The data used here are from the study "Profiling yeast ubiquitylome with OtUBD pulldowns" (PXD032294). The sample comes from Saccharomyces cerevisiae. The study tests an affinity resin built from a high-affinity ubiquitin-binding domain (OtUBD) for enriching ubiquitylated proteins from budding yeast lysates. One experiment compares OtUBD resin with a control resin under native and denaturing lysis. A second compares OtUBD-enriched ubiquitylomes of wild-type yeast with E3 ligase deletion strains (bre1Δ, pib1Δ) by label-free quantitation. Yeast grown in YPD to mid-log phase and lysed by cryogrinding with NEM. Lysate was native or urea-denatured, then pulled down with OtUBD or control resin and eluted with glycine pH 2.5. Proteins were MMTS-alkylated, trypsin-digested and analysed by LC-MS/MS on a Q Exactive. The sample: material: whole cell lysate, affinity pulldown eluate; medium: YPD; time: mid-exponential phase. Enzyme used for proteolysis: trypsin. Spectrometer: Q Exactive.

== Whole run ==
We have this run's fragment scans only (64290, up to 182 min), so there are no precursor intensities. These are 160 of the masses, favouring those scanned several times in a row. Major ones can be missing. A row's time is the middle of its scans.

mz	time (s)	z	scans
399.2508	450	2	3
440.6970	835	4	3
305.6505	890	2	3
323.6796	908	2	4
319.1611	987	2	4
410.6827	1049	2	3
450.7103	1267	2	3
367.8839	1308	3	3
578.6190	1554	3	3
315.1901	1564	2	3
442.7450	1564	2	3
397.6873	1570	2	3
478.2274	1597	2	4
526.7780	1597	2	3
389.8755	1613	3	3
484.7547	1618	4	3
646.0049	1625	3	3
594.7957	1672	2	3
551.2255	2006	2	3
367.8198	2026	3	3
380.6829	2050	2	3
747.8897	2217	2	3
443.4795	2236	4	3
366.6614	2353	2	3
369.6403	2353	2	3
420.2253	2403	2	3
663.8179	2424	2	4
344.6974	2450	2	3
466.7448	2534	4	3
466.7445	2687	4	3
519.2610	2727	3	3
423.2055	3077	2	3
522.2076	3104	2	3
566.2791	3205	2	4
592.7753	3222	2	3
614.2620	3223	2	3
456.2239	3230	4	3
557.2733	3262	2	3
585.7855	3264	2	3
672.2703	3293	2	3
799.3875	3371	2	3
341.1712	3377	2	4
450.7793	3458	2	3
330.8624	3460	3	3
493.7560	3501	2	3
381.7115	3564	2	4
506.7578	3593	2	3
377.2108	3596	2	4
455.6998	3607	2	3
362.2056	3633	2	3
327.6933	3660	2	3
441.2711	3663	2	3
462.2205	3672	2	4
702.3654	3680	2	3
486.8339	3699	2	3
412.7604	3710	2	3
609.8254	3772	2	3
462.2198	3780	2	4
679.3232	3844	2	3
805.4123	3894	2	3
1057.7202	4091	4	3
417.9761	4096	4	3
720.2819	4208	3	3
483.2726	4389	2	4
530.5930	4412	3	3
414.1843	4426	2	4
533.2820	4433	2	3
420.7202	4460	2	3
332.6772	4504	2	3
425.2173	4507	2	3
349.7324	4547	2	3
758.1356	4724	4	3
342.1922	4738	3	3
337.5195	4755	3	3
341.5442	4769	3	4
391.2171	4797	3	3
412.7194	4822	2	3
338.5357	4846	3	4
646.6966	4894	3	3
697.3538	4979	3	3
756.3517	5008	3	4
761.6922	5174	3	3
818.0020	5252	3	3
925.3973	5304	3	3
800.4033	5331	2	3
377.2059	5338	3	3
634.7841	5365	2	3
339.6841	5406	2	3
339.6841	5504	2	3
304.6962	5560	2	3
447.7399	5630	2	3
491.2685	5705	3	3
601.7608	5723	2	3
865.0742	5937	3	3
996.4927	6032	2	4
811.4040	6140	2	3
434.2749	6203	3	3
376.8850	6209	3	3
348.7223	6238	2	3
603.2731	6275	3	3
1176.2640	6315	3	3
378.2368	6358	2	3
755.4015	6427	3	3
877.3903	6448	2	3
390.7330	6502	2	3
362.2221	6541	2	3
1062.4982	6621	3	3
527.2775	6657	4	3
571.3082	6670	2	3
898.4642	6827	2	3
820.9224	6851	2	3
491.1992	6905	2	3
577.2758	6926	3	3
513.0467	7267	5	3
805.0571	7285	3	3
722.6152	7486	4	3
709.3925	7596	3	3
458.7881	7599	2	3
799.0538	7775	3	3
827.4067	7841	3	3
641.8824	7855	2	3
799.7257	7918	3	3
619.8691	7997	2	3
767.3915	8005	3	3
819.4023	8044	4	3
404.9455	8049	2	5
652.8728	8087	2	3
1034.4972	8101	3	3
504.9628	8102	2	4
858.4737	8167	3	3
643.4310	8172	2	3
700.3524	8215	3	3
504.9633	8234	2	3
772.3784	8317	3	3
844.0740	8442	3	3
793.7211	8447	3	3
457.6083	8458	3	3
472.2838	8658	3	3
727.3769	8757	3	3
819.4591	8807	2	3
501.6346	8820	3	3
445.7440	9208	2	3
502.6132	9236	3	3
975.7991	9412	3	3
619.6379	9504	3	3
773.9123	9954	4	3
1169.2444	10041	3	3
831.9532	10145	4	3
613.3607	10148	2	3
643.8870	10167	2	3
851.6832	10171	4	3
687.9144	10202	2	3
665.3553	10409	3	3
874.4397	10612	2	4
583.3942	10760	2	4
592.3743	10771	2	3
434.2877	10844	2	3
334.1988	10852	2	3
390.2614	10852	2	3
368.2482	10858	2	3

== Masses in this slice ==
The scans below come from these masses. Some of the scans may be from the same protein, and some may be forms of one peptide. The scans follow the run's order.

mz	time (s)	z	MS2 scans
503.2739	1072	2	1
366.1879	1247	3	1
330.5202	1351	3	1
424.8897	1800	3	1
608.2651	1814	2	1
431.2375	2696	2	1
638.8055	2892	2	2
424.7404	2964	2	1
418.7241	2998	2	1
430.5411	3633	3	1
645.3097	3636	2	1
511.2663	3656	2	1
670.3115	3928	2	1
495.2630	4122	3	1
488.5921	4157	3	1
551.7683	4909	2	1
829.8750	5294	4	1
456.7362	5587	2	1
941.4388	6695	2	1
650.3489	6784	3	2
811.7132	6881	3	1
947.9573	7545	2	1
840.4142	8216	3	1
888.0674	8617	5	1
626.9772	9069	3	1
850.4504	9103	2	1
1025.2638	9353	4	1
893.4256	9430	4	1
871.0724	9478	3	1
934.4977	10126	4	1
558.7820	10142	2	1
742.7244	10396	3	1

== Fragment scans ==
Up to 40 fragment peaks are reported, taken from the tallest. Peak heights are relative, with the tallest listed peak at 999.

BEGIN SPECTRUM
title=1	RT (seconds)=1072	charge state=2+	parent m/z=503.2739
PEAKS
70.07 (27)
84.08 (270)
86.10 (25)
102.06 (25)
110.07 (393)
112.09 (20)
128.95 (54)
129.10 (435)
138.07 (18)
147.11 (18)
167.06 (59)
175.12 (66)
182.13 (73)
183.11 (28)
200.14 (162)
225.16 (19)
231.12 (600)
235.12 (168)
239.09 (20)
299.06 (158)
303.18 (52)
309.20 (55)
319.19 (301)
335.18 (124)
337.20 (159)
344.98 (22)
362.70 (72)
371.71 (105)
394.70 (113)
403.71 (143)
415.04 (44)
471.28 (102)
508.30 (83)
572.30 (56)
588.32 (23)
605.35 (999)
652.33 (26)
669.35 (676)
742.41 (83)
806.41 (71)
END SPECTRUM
Interpretation: AKHPHLM[+15.9949]R
How sure: 99%
Ions assigned: 605.35 (y(5)-64) | 669.35 (y(5)) | 110.07 (imm. H) | 319.19 (b(3)-18) | 84.08 (imm. K-17) | 235.12 (internal HP) | 200.14 (b(2)) | 337.20 (b(3)) | 403.71 (y(6)^2+) | 335.18 (y(5)^2+) | 371.71 (y(6)-64^2+) | 471.28 (p-64^2+) | 508.30 (y(4)-64) | 742.41 (y(6)-64) | 182.13 (b(2)-18) | 806.41 (y(6)) | 175.12 (y(1)) | 572.30 (y(4)) | 309.20 (a(3)) | 303.18 (y(5)-64^2+) | 183.11 (b(2)-17) | 70.07 (imm. P) | 652.33 (y(5)-17) | 86.10 (imm. L/I) | 112.09 (imm. R-17)

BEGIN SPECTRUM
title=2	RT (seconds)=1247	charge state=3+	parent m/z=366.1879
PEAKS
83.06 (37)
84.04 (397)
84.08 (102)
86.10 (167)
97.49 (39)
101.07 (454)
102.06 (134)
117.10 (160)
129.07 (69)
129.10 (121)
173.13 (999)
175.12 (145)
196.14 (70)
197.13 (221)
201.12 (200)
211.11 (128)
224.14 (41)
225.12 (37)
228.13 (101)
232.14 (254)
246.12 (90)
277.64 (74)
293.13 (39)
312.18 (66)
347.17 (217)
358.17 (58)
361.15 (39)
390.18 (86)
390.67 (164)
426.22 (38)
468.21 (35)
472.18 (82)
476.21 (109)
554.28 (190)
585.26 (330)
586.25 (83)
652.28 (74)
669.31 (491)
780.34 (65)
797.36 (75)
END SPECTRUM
Interpretation: TVVQN[+0.9840]GANHR
How sure: 99%
Ions assigned: 173.13 (a(2)) | 669.31 (y(6)) | 101.07 (imm. Q) | 84.04 (imm. Q-17) | 201.12 (b(2)) | 554.28 (y(5)) | 390.67 (y(7)-17^2+) | 175.12 (y(1)) | 228.13 (internal VQ) | 797.36 (y(7)) | 652.28 (y(6)-17) | 277.64 (y(5)^2+) | 129.07 (internal GA) | 312.18 (y(2)) | 780.34 (y(7)-17) | 426.22 (y(3))

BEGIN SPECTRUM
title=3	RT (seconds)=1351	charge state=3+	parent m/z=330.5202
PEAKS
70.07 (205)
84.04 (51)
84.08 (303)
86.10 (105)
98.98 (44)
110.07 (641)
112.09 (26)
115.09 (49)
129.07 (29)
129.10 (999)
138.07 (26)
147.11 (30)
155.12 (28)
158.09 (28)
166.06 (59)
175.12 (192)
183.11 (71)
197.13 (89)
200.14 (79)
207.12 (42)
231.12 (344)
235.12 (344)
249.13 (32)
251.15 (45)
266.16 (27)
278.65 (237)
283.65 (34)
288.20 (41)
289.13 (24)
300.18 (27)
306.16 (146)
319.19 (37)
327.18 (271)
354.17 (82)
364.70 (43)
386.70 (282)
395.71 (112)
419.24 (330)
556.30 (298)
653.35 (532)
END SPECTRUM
Relative to scan 1, the neutral mass is about 15.99 Da lighter. The peaks in common include that scan's b(2) and y(1). Moved by the same mass, divided by the ion's charge: scan 1's y(4) to 556.30, y(5) to 653.35, y(5)^2+ to 327.18, y(6)^2+ to 395.71.
Interpretation: AKHPHLMR
How sure: 99%
Ions assigned: 110.07 (imm. H) | 653.35 (y(5)) | 235.12 (internal HP) | 419.24 (y(3)) | 84.08 (imm. K-17) | 556.30 (y(4)) | 327.18 (y(5)^2+) | 278.65 (y(4)^2+) | 70.07 (imm. P) | 175.12 (y(1)) | 306.16 (y(2)) | 395.71 (y(6)^2+) | 86.10 (imm. L/I) | 200.14 (b(2)) | 183.11 (b(2)-17) | 251.15 (internal HL) | 207.12 (internal HP-28) | 319.19 (b(3)-18) | 158.09 (y(1)-17) | 266.16 (internal KH) | 112.09 (imm. R-17) | 289.13 (y(2)-17)

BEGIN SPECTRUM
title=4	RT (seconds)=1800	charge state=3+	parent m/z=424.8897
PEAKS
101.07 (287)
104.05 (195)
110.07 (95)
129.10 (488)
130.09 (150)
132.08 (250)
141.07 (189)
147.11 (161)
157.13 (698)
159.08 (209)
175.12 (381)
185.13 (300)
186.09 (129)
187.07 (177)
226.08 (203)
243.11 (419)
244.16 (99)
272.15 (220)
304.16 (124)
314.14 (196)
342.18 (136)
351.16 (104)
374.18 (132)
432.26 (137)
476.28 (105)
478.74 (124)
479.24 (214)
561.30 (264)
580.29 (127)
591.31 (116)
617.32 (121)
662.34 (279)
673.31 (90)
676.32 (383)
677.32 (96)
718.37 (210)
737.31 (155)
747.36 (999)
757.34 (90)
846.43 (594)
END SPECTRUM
Interpretation: LANQVADEKER
How sure: 99%
Ions assigned: 747.36 (y(6)) | 157.13 (a(2)) | 846.43 (y(7)) | 243.11 (internal NQ) | 676.32 (y(5)) | 175.12 (y(1)) | 185.13 (b(2)) | 101.07 (imm. Q) | 561.30 (y(4)) | 272.15 (y(4)-18^2+) | 479.24 (y(8)-17^2+) | 159.08 (internal AD-28) | 314.14 (internal ANQ) | 187.07 (internal AD) | 432.26 (y(3)) | 342.18 (internal NQV) | 374.18 (y(6)^2+) | 186.09 (internal AN) | 580.29 (y(10)^2+) | 304.16 (y(2)) | 478.74 (y(8)-18^2+)

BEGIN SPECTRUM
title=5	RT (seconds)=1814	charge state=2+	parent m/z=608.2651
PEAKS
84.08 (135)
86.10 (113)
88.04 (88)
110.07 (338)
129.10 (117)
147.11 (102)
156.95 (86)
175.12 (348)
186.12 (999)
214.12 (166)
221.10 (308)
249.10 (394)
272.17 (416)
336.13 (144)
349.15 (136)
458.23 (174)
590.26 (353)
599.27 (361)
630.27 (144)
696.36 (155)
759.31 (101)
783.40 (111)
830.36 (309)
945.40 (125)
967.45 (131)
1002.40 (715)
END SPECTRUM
Interpretation: NVGDAEGN[+0.9840]GEPR
How sure: 98%
Ions assigned: 186.12 (a(2)) | 1002.40 (y(10)) | 272.17 (y(2)) | 175.12 (y(1)) | 830.36 (y(8)) | 458.23 (y(4)) | 214.12 (b(2)) | 630.27 (y(6)) | 88.04 (imm. D)

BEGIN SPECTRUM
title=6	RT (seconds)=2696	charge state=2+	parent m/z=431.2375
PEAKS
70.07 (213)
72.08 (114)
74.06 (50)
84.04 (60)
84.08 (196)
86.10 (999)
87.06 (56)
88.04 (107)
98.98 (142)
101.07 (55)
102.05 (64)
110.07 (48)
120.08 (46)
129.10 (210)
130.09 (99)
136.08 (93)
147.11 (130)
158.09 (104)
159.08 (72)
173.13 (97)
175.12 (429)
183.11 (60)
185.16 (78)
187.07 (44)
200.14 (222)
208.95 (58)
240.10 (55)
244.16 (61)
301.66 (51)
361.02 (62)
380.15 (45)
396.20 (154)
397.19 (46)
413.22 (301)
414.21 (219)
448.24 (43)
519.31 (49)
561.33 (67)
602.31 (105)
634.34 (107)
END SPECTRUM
Interpretation: NLDSATLK
How sure: 90%
Ions assigned: 86.10 (imm. L/I) | 200.14 (a(2)) | 129.10 (y(1)-18) | 84.08 (imm. K-17) | 147.11 (y(1)) | 88.04 (imm. D) | 634.34 (y(6)) | 130.09 (y(1)-17) | 87.06 (a(1)) | 74.06 (imm. T) | 519.31 (y(5))

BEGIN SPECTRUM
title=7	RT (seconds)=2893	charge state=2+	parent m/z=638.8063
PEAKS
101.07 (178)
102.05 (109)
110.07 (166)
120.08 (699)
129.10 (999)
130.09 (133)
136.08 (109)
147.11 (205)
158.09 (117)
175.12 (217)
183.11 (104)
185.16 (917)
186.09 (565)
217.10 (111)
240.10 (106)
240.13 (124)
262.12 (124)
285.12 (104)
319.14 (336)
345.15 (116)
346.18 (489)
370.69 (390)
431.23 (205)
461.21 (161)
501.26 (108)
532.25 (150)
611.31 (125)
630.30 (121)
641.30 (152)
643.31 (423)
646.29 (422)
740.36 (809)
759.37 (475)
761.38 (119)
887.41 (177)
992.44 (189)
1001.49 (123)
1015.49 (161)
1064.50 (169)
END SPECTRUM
Interpretation: FNGAQLNAN[+0.9840]GNR
How sure: 98%
Ions assigned: 120.08 (imm. F) | 346.18 (y(3)) | 759.37 (y(7)) | 646.29 (y(6)) | 319.14 (b(3)) | 175.12 (y(1)) | 101.07 (imm. Q) | 1015.49 (y(10)) | 461.21 (y(4)) | 532.25 (y(5)) | 262.12 (b(2)) | 158.09 (y(1)-17)

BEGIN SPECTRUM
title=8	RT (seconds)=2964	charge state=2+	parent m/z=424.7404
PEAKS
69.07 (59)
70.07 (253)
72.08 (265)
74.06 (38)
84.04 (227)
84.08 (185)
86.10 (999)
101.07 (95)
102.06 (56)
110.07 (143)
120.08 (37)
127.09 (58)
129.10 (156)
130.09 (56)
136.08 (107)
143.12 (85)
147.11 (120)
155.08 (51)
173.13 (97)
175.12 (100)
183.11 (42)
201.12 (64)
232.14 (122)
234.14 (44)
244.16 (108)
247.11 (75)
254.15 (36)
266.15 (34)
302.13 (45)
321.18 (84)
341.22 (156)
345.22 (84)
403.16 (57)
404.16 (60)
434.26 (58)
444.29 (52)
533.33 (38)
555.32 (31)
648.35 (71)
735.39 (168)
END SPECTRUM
Interpretation: ISDVLSSK
How sure: 99%
Ions assigned: 86.10 (imm. L/I) | 72.08 (imm. V) | 84.08 (imm. K-17) | 735.39 (y(7)) | 129.10 (y(1)-18) | 147.11 (y(1)) | 173.13 (a(2)) | 321.18 (y(3)) | 648.35 (y(6)) | 201.12 (b(2)) | 434.26 (y(4)) | 130.09 (y(1)-17) | 302.13 (internal SDV) | 234.14 (y(2)) | 183.11 (b(2)-18) | 533.33 (y(5))

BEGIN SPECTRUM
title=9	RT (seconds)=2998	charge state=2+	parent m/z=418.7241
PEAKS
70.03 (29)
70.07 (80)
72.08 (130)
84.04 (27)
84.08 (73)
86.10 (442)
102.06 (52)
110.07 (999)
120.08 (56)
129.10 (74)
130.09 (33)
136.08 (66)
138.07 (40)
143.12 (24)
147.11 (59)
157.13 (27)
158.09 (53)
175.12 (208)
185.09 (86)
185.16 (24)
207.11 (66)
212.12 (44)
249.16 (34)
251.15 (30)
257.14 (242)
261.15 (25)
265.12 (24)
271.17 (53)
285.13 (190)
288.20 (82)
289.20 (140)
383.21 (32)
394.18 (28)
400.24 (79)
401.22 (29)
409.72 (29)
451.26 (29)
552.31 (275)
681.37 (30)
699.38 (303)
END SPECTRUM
Interpretation: HINPNNK
How sure: 45%
Also possible: anything else 55%
Ions assigned: 110.07 (imm. H) | 86.10 (imm. L/I) | 699.38 (y(6)) | 285.13 (y(5)-17^2+) | 70.07 (imm. P) | 129.10 (y(1)-18) | 84.08 (imm. K-17) | 147.11 (y(1)) | 130.09 (y(1)-17) | 251.15 (b(2)) | 409.72 (p-18^2+) | 261.15 (y(2))

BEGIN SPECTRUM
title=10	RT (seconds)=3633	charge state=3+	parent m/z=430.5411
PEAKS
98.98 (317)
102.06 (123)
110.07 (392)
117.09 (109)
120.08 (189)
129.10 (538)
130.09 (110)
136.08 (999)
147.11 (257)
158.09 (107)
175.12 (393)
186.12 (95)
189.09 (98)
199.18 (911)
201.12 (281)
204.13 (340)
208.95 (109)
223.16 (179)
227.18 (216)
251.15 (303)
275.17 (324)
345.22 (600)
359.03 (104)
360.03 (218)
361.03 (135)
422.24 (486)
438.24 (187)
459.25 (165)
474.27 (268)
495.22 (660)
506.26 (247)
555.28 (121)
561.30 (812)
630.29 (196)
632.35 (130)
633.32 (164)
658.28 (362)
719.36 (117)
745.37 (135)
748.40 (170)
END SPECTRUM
Interpretation: HLEDYASEGLR
How sure: 99%
Ions assigned: 136.08 (imm. Y) | 561.30 (y(5)) | 495.22 (b(4)) | 345.22 (y(3)) | 175.12 (y(1)) | 110.07 (imm. H) | 658.28 (b(5)) | 251.15 (b(2)) | 474.27 (y(4)) | 630.29 (a(5)) | 223.16 (a(2)) | 102.06 (imm. E) | 158.09 (y(1)-17)

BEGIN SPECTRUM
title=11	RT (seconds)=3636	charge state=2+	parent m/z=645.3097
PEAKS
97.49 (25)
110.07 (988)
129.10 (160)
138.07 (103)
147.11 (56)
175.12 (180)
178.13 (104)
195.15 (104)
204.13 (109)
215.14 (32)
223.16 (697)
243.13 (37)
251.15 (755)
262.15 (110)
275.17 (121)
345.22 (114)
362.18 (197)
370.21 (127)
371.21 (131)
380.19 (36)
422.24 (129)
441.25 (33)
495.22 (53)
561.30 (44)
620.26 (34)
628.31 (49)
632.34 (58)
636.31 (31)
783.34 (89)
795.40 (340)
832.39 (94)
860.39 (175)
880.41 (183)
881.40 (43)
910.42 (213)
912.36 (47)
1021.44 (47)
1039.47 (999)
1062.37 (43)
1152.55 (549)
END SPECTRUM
The same neutral mass as scan 10, at another charge and at about the same time. The peaks in common include that scan's b(2), b(4), y(1), y(3) and y(5).
Interpretation: HLEDYASEGLR
How sure: 99%
Ions assigned: 1039.47 (y(9)) | 110.07 (imm. H) | 251.15 (b(2)) | 223.16 (a(2)) | 1152.55 (y(10)) | 795.40 (y(7)) | 910.42 (y(8)) | 362.18 (b(3)-18) | 175.12 (y(1)) | 345.22 (y(3)) | 632.34 (y(6)) | 495.22 (b(4)) | 561.30 (y(5)) | 243.13 (internal LE) | 380.19 (b(3)) | 215.14 (internal LE-28) | 636.31 (p-18^2+)

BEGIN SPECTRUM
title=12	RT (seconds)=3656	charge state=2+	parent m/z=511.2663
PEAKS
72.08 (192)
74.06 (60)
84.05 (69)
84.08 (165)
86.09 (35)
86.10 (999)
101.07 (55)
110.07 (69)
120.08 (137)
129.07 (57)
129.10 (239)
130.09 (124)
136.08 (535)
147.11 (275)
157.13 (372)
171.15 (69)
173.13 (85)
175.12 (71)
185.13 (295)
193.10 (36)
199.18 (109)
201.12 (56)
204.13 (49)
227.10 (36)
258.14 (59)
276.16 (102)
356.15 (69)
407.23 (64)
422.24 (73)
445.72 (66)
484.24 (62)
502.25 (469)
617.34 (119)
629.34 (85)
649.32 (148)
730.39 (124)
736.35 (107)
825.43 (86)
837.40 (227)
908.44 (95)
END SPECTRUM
Interpretation: LATSFPEEK
How sure: 90%
Ions assigned: 86.10 (imm. L/I) | 502.25 (y(4)) | 157.13 (a(2)) | 185.13 (b(2)) | 147.11 (y(1)) | 129.10 (y(1)-18) | 837.40 (y(7)) | 84.08 (imm. K-17) | 649.32 (y(5)) | 120.08 (imm. F) | 130.09 (y(1)-17) | 736.35 (y(6)) | 276.16 (y(2)) | 908.44 (y(8)) | 356.15 (internal PEE) | 84.05 (imm. E-18) | 445.72 (y(8)-18^2+) | 484.24 (y(4)-18) | 74.06 (imm. T) | 258.14 (y(2)-18) | 227.10 (internal PE)

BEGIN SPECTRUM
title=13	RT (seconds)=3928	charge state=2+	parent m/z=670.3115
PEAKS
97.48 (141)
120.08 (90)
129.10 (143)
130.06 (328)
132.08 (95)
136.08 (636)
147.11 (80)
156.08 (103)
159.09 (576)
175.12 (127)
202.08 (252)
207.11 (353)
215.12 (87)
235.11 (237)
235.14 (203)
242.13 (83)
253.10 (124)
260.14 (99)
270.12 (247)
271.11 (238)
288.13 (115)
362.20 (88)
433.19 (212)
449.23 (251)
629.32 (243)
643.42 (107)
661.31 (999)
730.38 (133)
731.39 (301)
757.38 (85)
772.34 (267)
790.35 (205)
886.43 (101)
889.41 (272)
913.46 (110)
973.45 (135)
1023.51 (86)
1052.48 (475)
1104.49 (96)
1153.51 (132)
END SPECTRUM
Interpretation: WTYVEPDSQSK
How sure: 99%
Ions assigned: 661.31 (y(6)) | 136.08 (imm. Y) | 159.09 (imm. W) | 1052.48 (y(9)) | 889.41 (y(8)) | 772.34 (y(7)-18) | 449.23 (y(4)) | 270.12 (b(2)-18) | 433.19 (b(3)-18) | 790.35 (y(7)) | 129.10 (y(1)-18) | 1153.51 (y(10)) | 288.13 (b(2)) | 260.14 (a(2)) | 362.20 (y(3)) | 147.11 (y(1))

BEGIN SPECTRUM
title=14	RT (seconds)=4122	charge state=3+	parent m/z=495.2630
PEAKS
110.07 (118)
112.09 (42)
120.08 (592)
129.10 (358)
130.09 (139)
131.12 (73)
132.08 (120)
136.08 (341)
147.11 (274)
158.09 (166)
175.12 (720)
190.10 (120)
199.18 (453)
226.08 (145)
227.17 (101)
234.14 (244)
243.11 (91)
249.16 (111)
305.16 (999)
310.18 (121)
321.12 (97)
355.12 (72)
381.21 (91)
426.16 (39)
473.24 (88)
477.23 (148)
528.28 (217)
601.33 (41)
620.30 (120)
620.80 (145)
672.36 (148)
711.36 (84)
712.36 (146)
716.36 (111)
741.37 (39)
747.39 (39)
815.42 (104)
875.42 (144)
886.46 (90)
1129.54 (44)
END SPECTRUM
Interpretation: LLQNEAVDKYYK
How sure: 99%
Ions assigned: 199.18 (a(2)) | 129.10 (y(1)-18) | 136.08 (imm. Y) | 147.11 (y(1)) | 620.80 (y(10)-17^2+) | 130.09 (y(1)-17) | 310.18 (y(2)) | 620.30 (y(10)-18^2+) | 716.36 (y(5)) | 815.42 (y(6)) | 227.17 (b(2)) | 886.46 (y(7)) | 473.24 (y(3)) | 1129.54 (y(9)) | 601.33 (y(4))

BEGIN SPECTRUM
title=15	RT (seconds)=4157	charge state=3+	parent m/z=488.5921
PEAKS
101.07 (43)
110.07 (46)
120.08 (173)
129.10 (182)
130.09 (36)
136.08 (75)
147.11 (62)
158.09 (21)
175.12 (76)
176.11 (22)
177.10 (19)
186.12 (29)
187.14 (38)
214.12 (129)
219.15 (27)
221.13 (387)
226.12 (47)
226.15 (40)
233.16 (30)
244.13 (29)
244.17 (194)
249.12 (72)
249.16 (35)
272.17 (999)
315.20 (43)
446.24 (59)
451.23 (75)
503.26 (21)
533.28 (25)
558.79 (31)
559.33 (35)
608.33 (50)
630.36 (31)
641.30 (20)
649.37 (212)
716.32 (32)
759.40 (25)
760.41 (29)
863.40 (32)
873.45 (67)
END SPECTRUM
Interpretation: TFVDKNEAIMAPK
How sure: 99%
Ions assigned: 221.13 (a(2)) | 244.17 (y(2)) | 129.10 (y(1)-18) | 120.08 (imm. F) | 249.12 (b(2)) | 873.45 (y(8)) | 147.11 (y(1)) | 446.24 (y(4)) | 608.33 (y(11)^2+) | 315.20 (y(3)) | 226.15 (y(2)-18) | 130.09 (y(1)-17) | 559.33 (y(5)) | 630.36 (y(6)) | 558.79 (y(10)^2+)

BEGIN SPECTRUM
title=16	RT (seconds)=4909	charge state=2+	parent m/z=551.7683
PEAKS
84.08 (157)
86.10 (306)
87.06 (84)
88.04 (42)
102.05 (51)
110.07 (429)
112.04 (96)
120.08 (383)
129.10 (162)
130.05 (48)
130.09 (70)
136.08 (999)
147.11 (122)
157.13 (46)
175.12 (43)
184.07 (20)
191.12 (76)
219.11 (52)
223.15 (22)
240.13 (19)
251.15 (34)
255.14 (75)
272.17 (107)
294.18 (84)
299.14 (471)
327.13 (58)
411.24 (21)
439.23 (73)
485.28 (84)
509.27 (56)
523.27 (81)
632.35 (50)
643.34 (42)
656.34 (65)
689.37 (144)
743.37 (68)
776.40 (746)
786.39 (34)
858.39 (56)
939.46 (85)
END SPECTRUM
Interpretation: YYSGFNVPR
How sure: 99%
Ions assigned: 136.08 (imm. Y) | 776.40 (y(7)) | 299.14 (a(2)) | 120.08 (imm. F) | 689.37 (y(6)) | 272.17 (y(2)) | 939.46 (y(8)) | 485.28 (y(4)) | 87.06 (imm. N) | 255.14 (y(2)-17) | 327.13 (b(2)) | 632.35 (y(5)) | 175.12 (y(1))

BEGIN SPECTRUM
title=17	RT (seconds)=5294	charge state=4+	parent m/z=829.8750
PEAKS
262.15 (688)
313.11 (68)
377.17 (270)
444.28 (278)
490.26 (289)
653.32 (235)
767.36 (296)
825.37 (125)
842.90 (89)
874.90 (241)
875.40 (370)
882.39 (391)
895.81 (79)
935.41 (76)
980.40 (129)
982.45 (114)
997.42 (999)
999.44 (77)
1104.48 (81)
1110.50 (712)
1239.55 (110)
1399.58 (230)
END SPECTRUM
Interpretation: KKGPESFEM[+15.9949]NHYNAVTNNELDDNYLDSR
How sure: 90%
Ions assigned: 997.42 (y(8)) | 1110.50 (y(9)) | 262.15 (y(2)) | 882.39 (y(7)) | 875.40 (b(15)^2+ iso1) | 767.36 (y(6)) | 490.26 (y(4)) | 377.17 (y(3)) | 874.90 (b(15)^2+) | 653.32 (y(5)) | 980.40 (y(8)-17) | 825.37 (b(14)^2+) | 982.45 (b(17)^2+) | 1239.55 (y(10)) | 999.44 (y(17)-18^2+)

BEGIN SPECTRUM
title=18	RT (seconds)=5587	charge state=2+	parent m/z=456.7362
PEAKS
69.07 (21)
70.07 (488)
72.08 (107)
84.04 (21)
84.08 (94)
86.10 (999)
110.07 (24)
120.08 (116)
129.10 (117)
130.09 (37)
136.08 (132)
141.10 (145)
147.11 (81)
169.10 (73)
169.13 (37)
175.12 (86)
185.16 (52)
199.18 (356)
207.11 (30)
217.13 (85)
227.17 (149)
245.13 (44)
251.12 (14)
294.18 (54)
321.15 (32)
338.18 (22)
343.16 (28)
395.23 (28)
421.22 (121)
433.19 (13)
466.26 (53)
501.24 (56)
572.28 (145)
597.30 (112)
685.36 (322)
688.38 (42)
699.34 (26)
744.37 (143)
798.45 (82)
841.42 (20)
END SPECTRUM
Interpretation: APFMATFK
How sure: 99%
Ions assigned: 70.07 (imm. P) | 141.10 (a(2)) | 744.37 (y(6)) | 421.22 (y(7)^2+) | 129.10 (y(1)-18) | 120.08 (imm. F) | 597.30 (y(5)) | 84.08 (imm. K-17) | 147.11 (y(1)) | 169.10 (b(2)) | 294.18 (y(2)) | 466.26 (y(4)) | 130.09 (y(1)-17) | 395.23 (y(3)) | 841.42 (y(7))
Further peaks fit a co-eluting peptide: ILLAYYR, charge 2, m/z 456.27; its peaks: 175.12 (y(1)) | 227.17 (b(2)) | 338.18 (y(2)) | 501.24 (y(3)) | 572.28 (y(4)) | 685.36 (y(5)) | 798.45 (y(6))

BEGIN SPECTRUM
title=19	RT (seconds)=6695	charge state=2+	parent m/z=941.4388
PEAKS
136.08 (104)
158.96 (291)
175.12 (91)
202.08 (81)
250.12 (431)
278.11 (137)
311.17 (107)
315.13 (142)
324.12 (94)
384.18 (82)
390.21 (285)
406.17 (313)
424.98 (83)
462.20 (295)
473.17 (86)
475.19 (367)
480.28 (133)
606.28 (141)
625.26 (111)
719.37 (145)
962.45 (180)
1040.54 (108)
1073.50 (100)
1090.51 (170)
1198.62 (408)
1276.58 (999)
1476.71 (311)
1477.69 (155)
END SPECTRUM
Interpretation: NYQSIWQNEITDSQR
How sure: 99%
Ions assigned: 1276.58 (b(10)) | 250.12 (a(2)) | 475.19 (b(4)-18) | 406.17 (b(3)) | 1476.71 (y(12)) | 390.21 (y(3)) | 962.45 (y(8)) | 1090.51 (y(9)) | 719.37 (y(6)) | 606.28 (b(5)) | 278.11 (b(2)) | 136.08 (imm. Y) | 1073.50 (y(9)-17) | 175.12 (y(1))

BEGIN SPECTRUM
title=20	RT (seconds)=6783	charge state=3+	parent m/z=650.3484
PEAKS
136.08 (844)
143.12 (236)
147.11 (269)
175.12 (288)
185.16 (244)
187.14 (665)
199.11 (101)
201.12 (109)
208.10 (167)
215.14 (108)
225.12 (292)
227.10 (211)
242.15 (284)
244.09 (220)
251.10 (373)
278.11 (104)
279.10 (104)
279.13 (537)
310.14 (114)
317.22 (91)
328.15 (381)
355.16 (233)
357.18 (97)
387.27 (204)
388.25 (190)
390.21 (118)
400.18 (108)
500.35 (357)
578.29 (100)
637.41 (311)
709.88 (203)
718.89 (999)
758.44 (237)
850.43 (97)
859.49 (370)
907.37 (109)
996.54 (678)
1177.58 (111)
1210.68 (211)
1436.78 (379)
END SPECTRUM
Interpretation: LQDGVPETIHTLQEAGIK
How sure: 99%
Ions assigned: 718.89 (y(13)^2+) | 996.54 (y(9)) | 328.15 (internal PET) | 1436.78 (y(13)) | 859.49 (y(8)) | 225.12 (b(2)-17) | 242.15 (b(2)) | 147.11 (y(1)) | 758.44 (y(7)) | 1210.68 (y(11)) | 709.88 (y(13)-18^2+) | 388.25 (y(4)) | 310.14 (internal PET-18) | 400.18 (internal QDGV) | 578.29 (internal PETIH) | 357.18 (b(3)) | 317.22 (y(3))

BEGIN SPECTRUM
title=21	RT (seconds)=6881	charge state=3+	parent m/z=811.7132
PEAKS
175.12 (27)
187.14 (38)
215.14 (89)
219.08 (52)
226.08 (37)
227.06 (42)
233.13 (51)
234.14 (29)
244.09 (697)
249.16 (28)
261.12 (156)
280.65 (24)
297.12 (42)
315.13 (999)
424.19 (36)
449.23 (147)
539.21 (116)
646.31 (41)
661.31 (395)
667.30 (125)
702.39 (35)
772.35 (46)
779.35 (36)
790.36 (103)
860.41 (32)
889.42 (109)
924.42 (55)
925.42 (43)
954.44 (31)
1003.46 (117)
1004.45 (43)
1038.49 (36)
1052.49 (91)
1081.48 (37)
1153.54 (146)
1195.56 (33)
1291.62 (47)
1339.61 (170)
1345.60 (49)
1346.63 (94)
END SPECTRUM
Relative to scan 13, the neutral mass is about 1093.51 Da heavier. Shared peaks include scan 13's y(4), y(6), y(7), y(8), y(9) and y(10).
Interpretation: DQAIPYYDKWTYVEPDSQSK
How sure: 99%
Ions assigned: 315.13 (b(3)) | 244.09 (b(2)) | 661.31 (y(6)) | 1339.61 (y(11)) | 261.12 (internal PY) | 449.23 (y(4)) | 1153.54 (y(10)) | 667.30 (internal PYYDK) | 1003.46 (y(16)^2+) | 539.21 (internal PYYD) | 889.42 (y(8)) | 790.36 (y(7)) | 1052.49 (y(9)) | 233.13 (internal PY-28) | 772.35 (y(7)-18) | 297.12 (b(3)-18) | 227.06 (b(2)-17) | 226.08 (b(2)-18) | 424.19 (internal PYY) | 234.14 (y(2))

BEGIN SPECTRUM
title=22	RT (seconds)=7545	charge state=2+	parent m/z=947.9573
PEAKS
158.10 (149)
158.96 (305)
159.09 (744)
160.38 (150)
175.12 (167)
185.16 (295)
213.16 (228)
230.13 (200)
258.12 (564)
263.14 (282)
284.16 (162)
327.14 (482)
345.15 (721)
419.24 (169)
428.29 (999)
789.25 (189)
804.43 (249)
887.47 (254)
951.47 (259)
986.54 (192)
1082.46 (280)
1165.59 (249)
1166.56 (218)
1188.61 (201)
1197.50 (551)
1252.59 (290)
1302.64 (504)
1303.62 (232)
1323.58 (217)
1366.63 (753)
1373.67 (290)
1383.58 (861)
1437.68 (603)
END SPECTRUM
Interpretation: WASLANSDVM[+15.9949]SNIARPF
How sure: 99%
Ions assigned: 1366.63 (y(12)) | 159.09 (imm. W) | 345.15 (b(3)) | 1437.68 (y(13)) | 258.12 (b(2)) | 1302.64 (y(12)-64) | 327.14 (b(3)-18) | 1373.67 (y(13)-64) | 1252.59 (y(11)) | 263.14 (y(2)) | 951.47 (y(8)) | 887.47 (y(8)-64) | 804.43 (y(7)) | 1165.59 (y(10)) | 230.13 (a(2)) | 986.54 (y(9)-64) | 419.24 (y(3))

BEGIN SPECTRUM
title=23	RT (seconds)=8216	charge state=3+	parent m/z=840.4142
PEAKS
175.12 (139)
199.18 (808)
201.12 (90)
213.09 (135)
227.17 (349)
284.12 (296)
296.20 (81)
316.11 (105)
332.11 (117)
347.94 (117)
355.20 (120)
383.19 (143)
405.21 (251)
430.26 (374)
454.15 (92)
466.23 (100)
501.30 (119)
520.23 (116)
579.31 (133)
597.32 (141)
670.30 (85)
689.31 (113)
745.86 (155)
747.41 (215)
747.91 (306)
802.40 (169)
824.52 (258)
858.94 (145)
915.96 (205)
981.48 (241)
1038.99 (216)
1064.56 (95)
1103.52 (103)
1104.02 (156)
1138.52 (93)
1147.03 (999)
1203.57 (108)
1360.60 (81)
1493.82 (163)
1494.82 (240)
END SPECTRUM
Interpretation: LLSEDMNLLIINEETRDDTER
How sure: 99%
Ions assigned: 1147.03 (y(19)^2+) | 199.18 (a(2)) | 227.17 (b(2)) | 405.21 (y(3)) | 981.48 (y(16)^2+) | 1038.99 (y(17)^2+) | 915.96 (y(15)^2+) | 802.40 (y(13)^2+) | 1104.02 (y(18)^2+ iso1) | 745.86 (y(12)^2+) | 858.94 (y(14)^2+) | 175.12 (y(1)) | 332.11 (internal SED) | 520.23 (y(4)) | 689.31 (b(6)) | 1203.57 (y(20)^2+) | 1103.52 (y(18)^2+) | 1138.52 (y(19)-17^2+) | 201.12 (internal LS) | 1360.60 (y(11)-17) | 296.20 (b(3)-18)

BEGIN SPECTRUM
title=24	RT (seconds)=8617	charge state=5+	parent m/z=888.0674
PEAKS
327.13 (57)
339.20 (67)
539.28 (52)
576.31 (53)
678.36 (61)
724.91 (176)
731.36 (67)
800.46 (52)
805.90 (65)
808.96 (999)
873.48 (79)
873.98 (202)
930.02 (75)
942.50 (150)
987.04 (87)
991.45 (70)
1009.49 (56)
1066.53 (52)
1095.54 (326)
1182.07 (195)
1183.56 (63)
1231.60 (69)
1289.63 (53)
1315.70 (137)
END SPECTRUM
Interpretation: TIEPEWDVKDPTVSSHISNINVNLEPAPGILEREPIATPR as its M+2 isotope
How sure: 60%
Also possible: anything else 40%
Ions assigned: 808.96 (y(15)^2+) | 873.98 (y(16)^2+ iso1) | 1182.07 (b(21)^2+) | 724.91 (y(13)^2+) | 987.04 (y(18)^2+) | 873.48 (y(16)^2+) | 930.02 (y(17)^2+) | 1231.60 (b(22)^2+) | 339.20 (internal APGI)

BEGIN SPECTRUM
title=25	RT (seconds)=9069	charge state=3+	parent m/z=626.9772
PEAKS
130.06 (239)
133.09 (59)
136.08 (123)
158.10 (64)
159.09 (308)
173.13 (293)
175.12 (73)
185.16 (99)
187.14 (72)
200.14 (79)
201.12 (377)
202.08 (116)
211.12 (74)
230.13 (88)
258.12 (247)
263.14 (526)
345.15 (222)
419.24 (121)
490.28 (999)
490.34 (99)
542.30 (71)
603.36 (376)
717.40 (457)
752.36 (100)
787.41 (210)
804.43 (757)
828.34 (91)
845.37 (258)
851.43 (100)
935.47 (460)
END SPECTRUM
Against scan 22, the neutral mass is about 15.99 Da lighter. Shared peaks include that scan's b(2), b(3), y(2), y(3) and y(7). Shifted by that mass: that scan's y(8) to 935.47.
Interpretation: WASLANSDVMSNIARPF
How sure: 99%
Ions assigned: 490.28 (y(4)) | 804.43 (y(7)) | 263.14 (y(2)) | 935.47 (y(8)) | 717.40 (y(6)) | 201.12 (internal SL) | 603.36 (y(5)) | 159.09 (imm. W) | 173.13 (internal SL-28) | 845.37 (b(8)) | 258.12 (b(2)) | 345.15 (b(3)) | 787.41 (y(7)-17) | 419.24 (y(3)) | 202.08 (internal NS) | 828.34 (b(8)-17) | 230.13 (a(2))

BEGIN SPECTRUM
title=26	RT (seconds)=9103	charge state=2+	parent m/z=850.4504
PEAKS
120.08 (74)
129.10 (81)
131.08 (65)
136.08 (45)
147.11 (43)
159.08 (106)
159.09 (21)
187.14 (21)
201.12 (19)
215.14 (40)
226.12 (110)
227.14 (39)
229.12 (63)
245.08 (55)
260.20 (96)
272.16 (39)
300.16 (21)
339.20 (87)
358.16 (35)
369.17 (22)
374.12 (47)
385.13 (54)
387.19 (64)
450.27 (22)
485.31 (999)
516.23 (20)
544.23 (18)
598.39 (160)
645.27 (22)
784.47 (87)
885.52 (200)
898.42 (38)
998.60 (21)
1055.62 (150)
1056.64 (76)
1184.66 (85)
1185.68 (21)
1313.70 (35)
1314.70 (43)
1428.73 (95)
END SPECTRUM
Interpretation: SAIDEEGLTWLPQLK
How sure: 99%
Ions assigned: 485.31 (y(4)) | 885.52 (y(7)) | 598.39 (y(5)) | 1055.62 (y(9)) | 226.12 (internal PQ) | 159.08 (b(2)) | 260.20 (y(2)) | 1428.73 (y(12)) | 784.47 (y(6)) | 339.20 (internal LPQ) | 1184.66 (y(10)) | 129.10 (y(1)-18) | 131.08 (a(2)) | 387.19 (b(4)) | 229.12 (internal ID) | 245.08 (internal DE) | 374.12 (internal DEE) | 1314.70 (y(11) iso1) | 147.11 (y(1)) | 215.14 (internal LT) | 272.16 (b(3)) | 898.42 (b(9)-18) | 1313.70 (y(11)) | 358.16 (internal IDE) | 369.17 (b(4)-18) | 645.27 (b(6)) | 187.14 (internal LT-28) | 998.60 (y(8)) | 159.09 (imm. W) | 300.16 (internal AID) | 516.23 (b(5)) | 201.12 (internal ID-28)

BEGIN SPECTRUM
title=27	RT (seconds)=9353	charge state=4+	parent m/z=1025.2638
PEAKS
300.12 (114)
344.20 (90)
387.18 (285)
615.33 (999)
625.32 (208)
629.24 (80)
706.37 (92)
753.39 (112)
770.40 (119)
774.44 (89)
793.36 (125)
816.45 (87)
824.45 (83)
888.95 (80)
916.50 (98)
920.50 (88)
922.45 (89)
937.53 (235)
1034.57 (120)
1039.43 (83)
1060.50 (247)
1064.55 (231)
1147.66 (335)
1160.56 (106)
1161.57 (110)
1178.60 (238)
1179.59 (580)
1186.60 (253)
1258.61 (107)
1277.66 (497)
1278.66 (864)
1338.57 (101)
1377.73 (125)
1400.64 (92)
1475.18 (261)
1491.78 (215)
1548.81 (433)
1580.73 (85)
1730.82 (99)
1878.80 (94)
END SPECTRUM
Interpretation: LPLADDIKAPIPSDAEETVFELEDSNVEHTLNSGTTVK as its M+3 isotope
How sure: 90%
Ions assigned: 1147.66 (b(11)) | 1186.60 (y(11)) | 1060.50 (y(19)^2+) | 937.53 (b(9)) | 625.32 (b(6)) | 1034.57 (b(10)) | 300.12 (internal PSD) | 1160.56 (y(21)^2+) | 1730.82 (y(16)) | 706.37 (y(7)) | 922.45 (y(17)^2+) | 920.50 (y(9))

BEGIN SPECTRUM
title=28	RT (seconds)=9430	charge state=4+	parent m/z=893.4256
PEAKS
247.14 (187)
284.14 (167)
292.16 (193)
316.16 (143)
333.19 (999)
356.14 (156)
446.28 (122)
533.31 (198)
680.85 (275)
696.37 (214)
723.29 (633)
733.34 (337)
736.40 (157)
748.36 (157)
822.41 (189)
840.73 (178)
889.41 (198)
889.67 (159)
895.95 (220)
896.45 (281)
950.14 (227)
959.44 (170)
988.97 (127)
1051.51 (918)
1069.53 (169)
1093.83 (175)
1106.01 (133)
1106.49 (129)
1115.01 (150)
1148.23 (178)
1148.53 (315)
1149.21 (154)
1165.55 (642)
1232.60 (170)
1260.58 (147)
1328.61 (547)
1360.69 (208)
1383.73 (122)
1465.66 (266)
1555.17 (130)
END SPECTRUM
Interpretation: KYSNDDTRPVALPWFWEHYNPEEYSIWK
How sure: 99%
Ions assigned: 333.19 (y(2)) | 1051.51 (y(8)) | 1165.55 (y(9)) | 723.29 (b(6)) | 1328.61 (y(10)) | 733.34 (y(11)^2+) | 1148.53 (y(9)-17) | 896.45 (b(15)^2+ iso1) | 680.85 (b(12)^2+) | 1465.66 (y(11)) | 950.14 (y(22)^3+) | 895.95 (b(15)^2+) | 696.37 (y(5)) | 1360.69 (b(12)) | 533.31 (y(4)) | 292.16 (b(2)) | 822.41 (b(14)^2+) | 840.73 (b(20)^3+) | 1093.83 (y(26)^3+) | 284.14 (internal PW) | 748.36 (b(18)^3+) | 356.14 (internal PEE) | 1260.58 (b(20)^2+) | 316.16 (y(2)-17) | 1106.01 (y(16)^2+) | 446.28 (y(3))

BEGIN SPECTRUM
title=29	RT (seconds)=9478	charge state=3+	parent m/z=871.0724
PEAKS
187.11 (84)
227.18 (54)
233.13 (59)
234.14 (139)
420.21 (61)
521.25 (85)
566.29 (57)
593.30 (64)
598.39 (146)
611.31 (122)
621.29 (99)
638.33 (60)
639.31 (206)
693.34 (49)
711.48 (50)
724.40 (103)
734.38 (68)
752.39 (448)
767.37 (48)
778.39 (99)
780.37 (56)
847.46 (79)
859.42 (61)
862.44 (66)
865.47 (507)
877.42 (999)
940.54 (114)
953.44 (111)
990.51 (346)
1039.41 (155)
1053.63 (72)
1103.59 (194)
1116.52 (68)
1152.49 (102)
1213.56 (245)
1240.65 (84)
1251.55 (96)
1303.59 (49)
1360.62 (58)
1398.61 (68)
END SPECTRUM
Interpretation: SYSRDEWDIVFPYWESYNVR
How sure: 90%
Ions assigned: 1213.56 (y(9)) | 1039.41 (b(8)) | 953.44 (y(7)) | 1152.49 (b(9)) | 621.29 (y(5)-17) | 778.39 (y(12)-17^2+) | 1251.55 (b(10)) | 1116.52 (y(8)) | 1398.61 (b(11)) | 638.33 (y(5)) | 1360.62 (y(10)) | 767.37 (y(6))

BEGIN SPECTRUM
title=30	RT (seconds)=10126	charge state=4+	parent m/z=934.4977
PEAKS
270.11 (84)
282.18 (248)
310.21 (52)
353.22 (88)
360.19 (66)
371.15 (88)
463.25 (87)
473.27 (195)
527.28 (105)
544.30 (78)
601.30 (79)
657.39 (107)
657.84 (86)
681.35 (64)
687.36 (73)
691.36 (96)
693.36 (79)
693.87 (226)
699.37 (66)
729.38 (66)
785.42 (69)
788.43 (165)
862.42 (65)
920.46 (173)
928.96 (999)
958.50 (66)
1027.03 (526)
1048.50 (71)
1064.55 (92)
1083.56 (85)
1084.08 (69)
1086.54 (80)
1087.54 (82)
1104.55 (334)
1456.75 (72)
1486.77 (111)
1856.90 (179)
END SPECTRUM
Interpretation: VADQIATYLEPLAALLPVPGDTPLDINKDEVTTNK
How sure: 90%
Ions assigned: 928.96 (y(17)^2+) | 1027.03 (y(19)^2+) | 1104.55 (b(10)) | 282.18 (internal PLA) | 1856.90 (y(17)) | 920.46 (y(17)-17^2+) | 1486.77 (y(13)) | 527.28 (b(5)) | 691.36 (y(6)) | 353.22 (internal PLAA) | 371.15 (internal PGDT) | 463.25 (y(4)) | 1083.56 (y(20)^2+) | 270.11 (internal PGD) | 1087.54 (b(10)-17) | 1086.54 (b(10)-18) | 544.30 (y(5)-18) | 1456.75 (b(14)) | 699.37 (b(7)) | 958.50 (b(9)-17) | 862.42 (b(8)) | 681.35 (b(7)-18) | 310.21 (internal LPV)

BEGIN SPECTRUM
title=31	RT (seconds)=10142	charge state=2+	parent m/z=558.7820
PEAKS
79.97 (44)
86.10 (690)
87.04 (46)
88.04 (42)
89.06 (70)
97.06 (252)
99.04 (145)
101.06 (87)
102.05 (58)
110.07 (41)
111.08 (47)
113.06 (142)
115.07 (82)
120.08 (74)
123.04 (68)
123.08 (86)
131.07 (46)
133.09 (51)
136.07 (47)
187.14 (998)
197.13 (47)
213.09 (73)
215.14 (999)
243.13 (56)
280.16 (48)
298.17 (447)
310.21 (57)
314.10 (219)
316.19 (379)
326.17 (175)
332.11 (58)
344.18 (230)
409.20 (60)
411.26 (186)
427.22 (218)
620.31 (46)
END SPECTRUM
Interpretation: TIEPEWDVK
How sure: 60%
Also possible: anything else 40%
Ions assigned: 215.14 (b(2)) | 187.14 (a(2)) | 86.10 (imm. L/I) | 316.19 (a(3)) | 344.18 (b(3)) | 326.17 (b(3)-18) | 102.05 (imm. E) | 243.13 (internal IE) | 197.13 (b(2)-18) | 88.04 (imm. D)

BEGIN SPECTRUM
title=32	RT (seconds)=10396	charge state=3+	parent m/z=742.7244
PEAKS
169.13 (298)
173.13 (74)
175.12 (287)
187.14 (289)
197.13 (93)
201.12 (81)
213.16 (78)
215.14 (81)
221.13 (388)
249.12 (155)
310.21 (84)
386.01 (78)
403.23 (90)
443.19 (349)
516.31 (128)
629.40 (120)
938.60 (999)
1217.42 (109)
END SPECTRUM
Interpretation: TFFDFPVMDSTPVLLILDR
How sure: 90%
Ions assigned: 938.60 (y(8)) | 221.13 (a(2)) | 443.19 (internal PVMD) | 169.13 (internal PV-28) | 175.12 (y(1)) | 249.12 (b(2)) | 516.31 (y(4)) | 629.40 (y(5)) | 197.13 (internal PV) | 403.23 (y(3)) | 310.21 (internal PVL) | 213.16 (internal VL)

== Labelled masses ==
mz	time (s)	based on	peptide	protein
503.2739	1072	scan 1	AKHPHLM[+15.9949]R	TEF4
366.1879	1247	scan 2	TVVQN[+0.9840]GANHR	HRD3
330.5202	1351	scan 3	AKHPHLMR	TEF4
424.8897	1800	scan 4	LANQVADEKER	TEF4
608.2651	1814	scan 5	NVGDAEGN[+0.9840]GEPR	DRS2
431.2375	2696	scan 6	NLDSATLK	SMC3
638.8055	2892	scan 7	FNGAQLNAN[+0.9840]GNR	HRD3
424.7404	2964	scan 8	ISDVLSSK	STT4
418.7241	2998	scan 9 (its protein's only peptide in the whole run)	HINPNNK (only a guess)	MUD1, if the peptide is right (rests on one peptide)
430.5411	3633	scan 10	HLEDYASEGLR	DRS2
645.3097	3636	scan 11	HLEDYASEGLR	DRS2
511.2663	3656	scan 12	LATSFPEEK	HRD3
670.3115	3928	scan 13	WTYVEPDSQSK	TPO5
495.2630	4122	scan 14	LLQNEAVDKYYK	VPS45
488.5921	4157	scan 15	TFVDKNEAIMAPK	HRD3
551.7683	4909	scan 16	YYSGFNVPR	HRD3
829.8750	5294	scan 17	KKGPESFEM[+15.9949]NHYNAVTNNELDDNYLDSR	DRS2
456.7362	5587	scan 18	APFMATFK	STT4
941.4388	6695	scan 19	NYQSIWQNEITDSQR	HRD3
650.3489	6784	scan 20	LQDGVPETIHTLQEAGIK	DRS2
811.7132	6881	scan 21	DQAIPYYDKWTYVEPDSQSK	TPO5
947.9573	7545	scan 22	WASLANSDVM[+15.9949]SNIARPF	TEF4
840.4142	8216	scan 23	LLSEDMNLLIINEETRDDTER	DRS2
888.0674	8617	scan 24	TIEPEWDVKDPTVSSHISNINVNLEPAPGILEREPIATPR as its M+2 isotope (uncertain)	CCH1, if the peptide is right
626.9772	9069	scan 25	WASLANSDVMSNIARPF	TEF4
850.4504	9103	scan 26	SAIDEEGLTWLPQLK	CCH1
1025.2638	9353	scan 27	LPLADDIKAPIPSDAEETVFELEDSNVEHTLNSGTTVK as its M+3 isotope	TPO5
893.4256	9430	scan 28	KYSNDDTRPVALPWFWEHYNPEEYSIWK	TEF4
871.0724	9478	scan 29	SYSRDEWDIVFPYWESYNVR	HRD3
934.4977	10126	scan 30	VADQIATYLEPLAALLPVPGDTPLDINKDEVTTNK	STT4
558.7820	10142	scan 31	TIEPEWDVK (uncertain)	CCH1, if the peptide is right
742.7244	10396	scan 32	TFFDFPVMDSTPVLLILDR	VPS45

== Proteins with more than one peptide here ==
- Scans 1, 3, 4, 22, 25 and 28: 4 peptides of Elongation factor 1-gamma 2 (TEF4, P36008). These scans cover residues 69-79, 96-112, 180-187 and 271-298 of its 412 residues.
- Scans 2, 7, 12, 15, 16, 19 and 29: 7 peptides of ERAD-associated E3 ubiquitin-protein ligase component HRD3 (HRD3, Q05787). These scans cover residues 73-87, 197-205, 224-243, 457-465, 511-523, 741-750 and 797-808 of its 833 residues.
- Scans 5, 10, 11, 17, 20 and 23: 5 peptides of Phospholipid-transporting ATPase DRS2 (DRS2, P39524). These scans cover residues 128-155, 172-183, 745-755, 813-830 and 851-871 of its 1355 residues.
- Scans 8, 18 and 30: 3 peptides of Phosphatidylinositol 4-kinase STT4 (STT4, P37297). These scans cover residues 104-111, 661-695 and 1615-1622 of its 1900 residues.
- Scans 13, 21 and 27: 3 peptides of Polyamine transporter TPO5 (TPO5, P36029). These scans cover residues 378-397 and 525-562 of its 618 residues.
- Scans 14 and 32: 2 peptides of Vacuolar protein sorting-associated protein 45 (VPS45, P38932). These scans cover residues 214-232 and 386-397 of its 577 residues.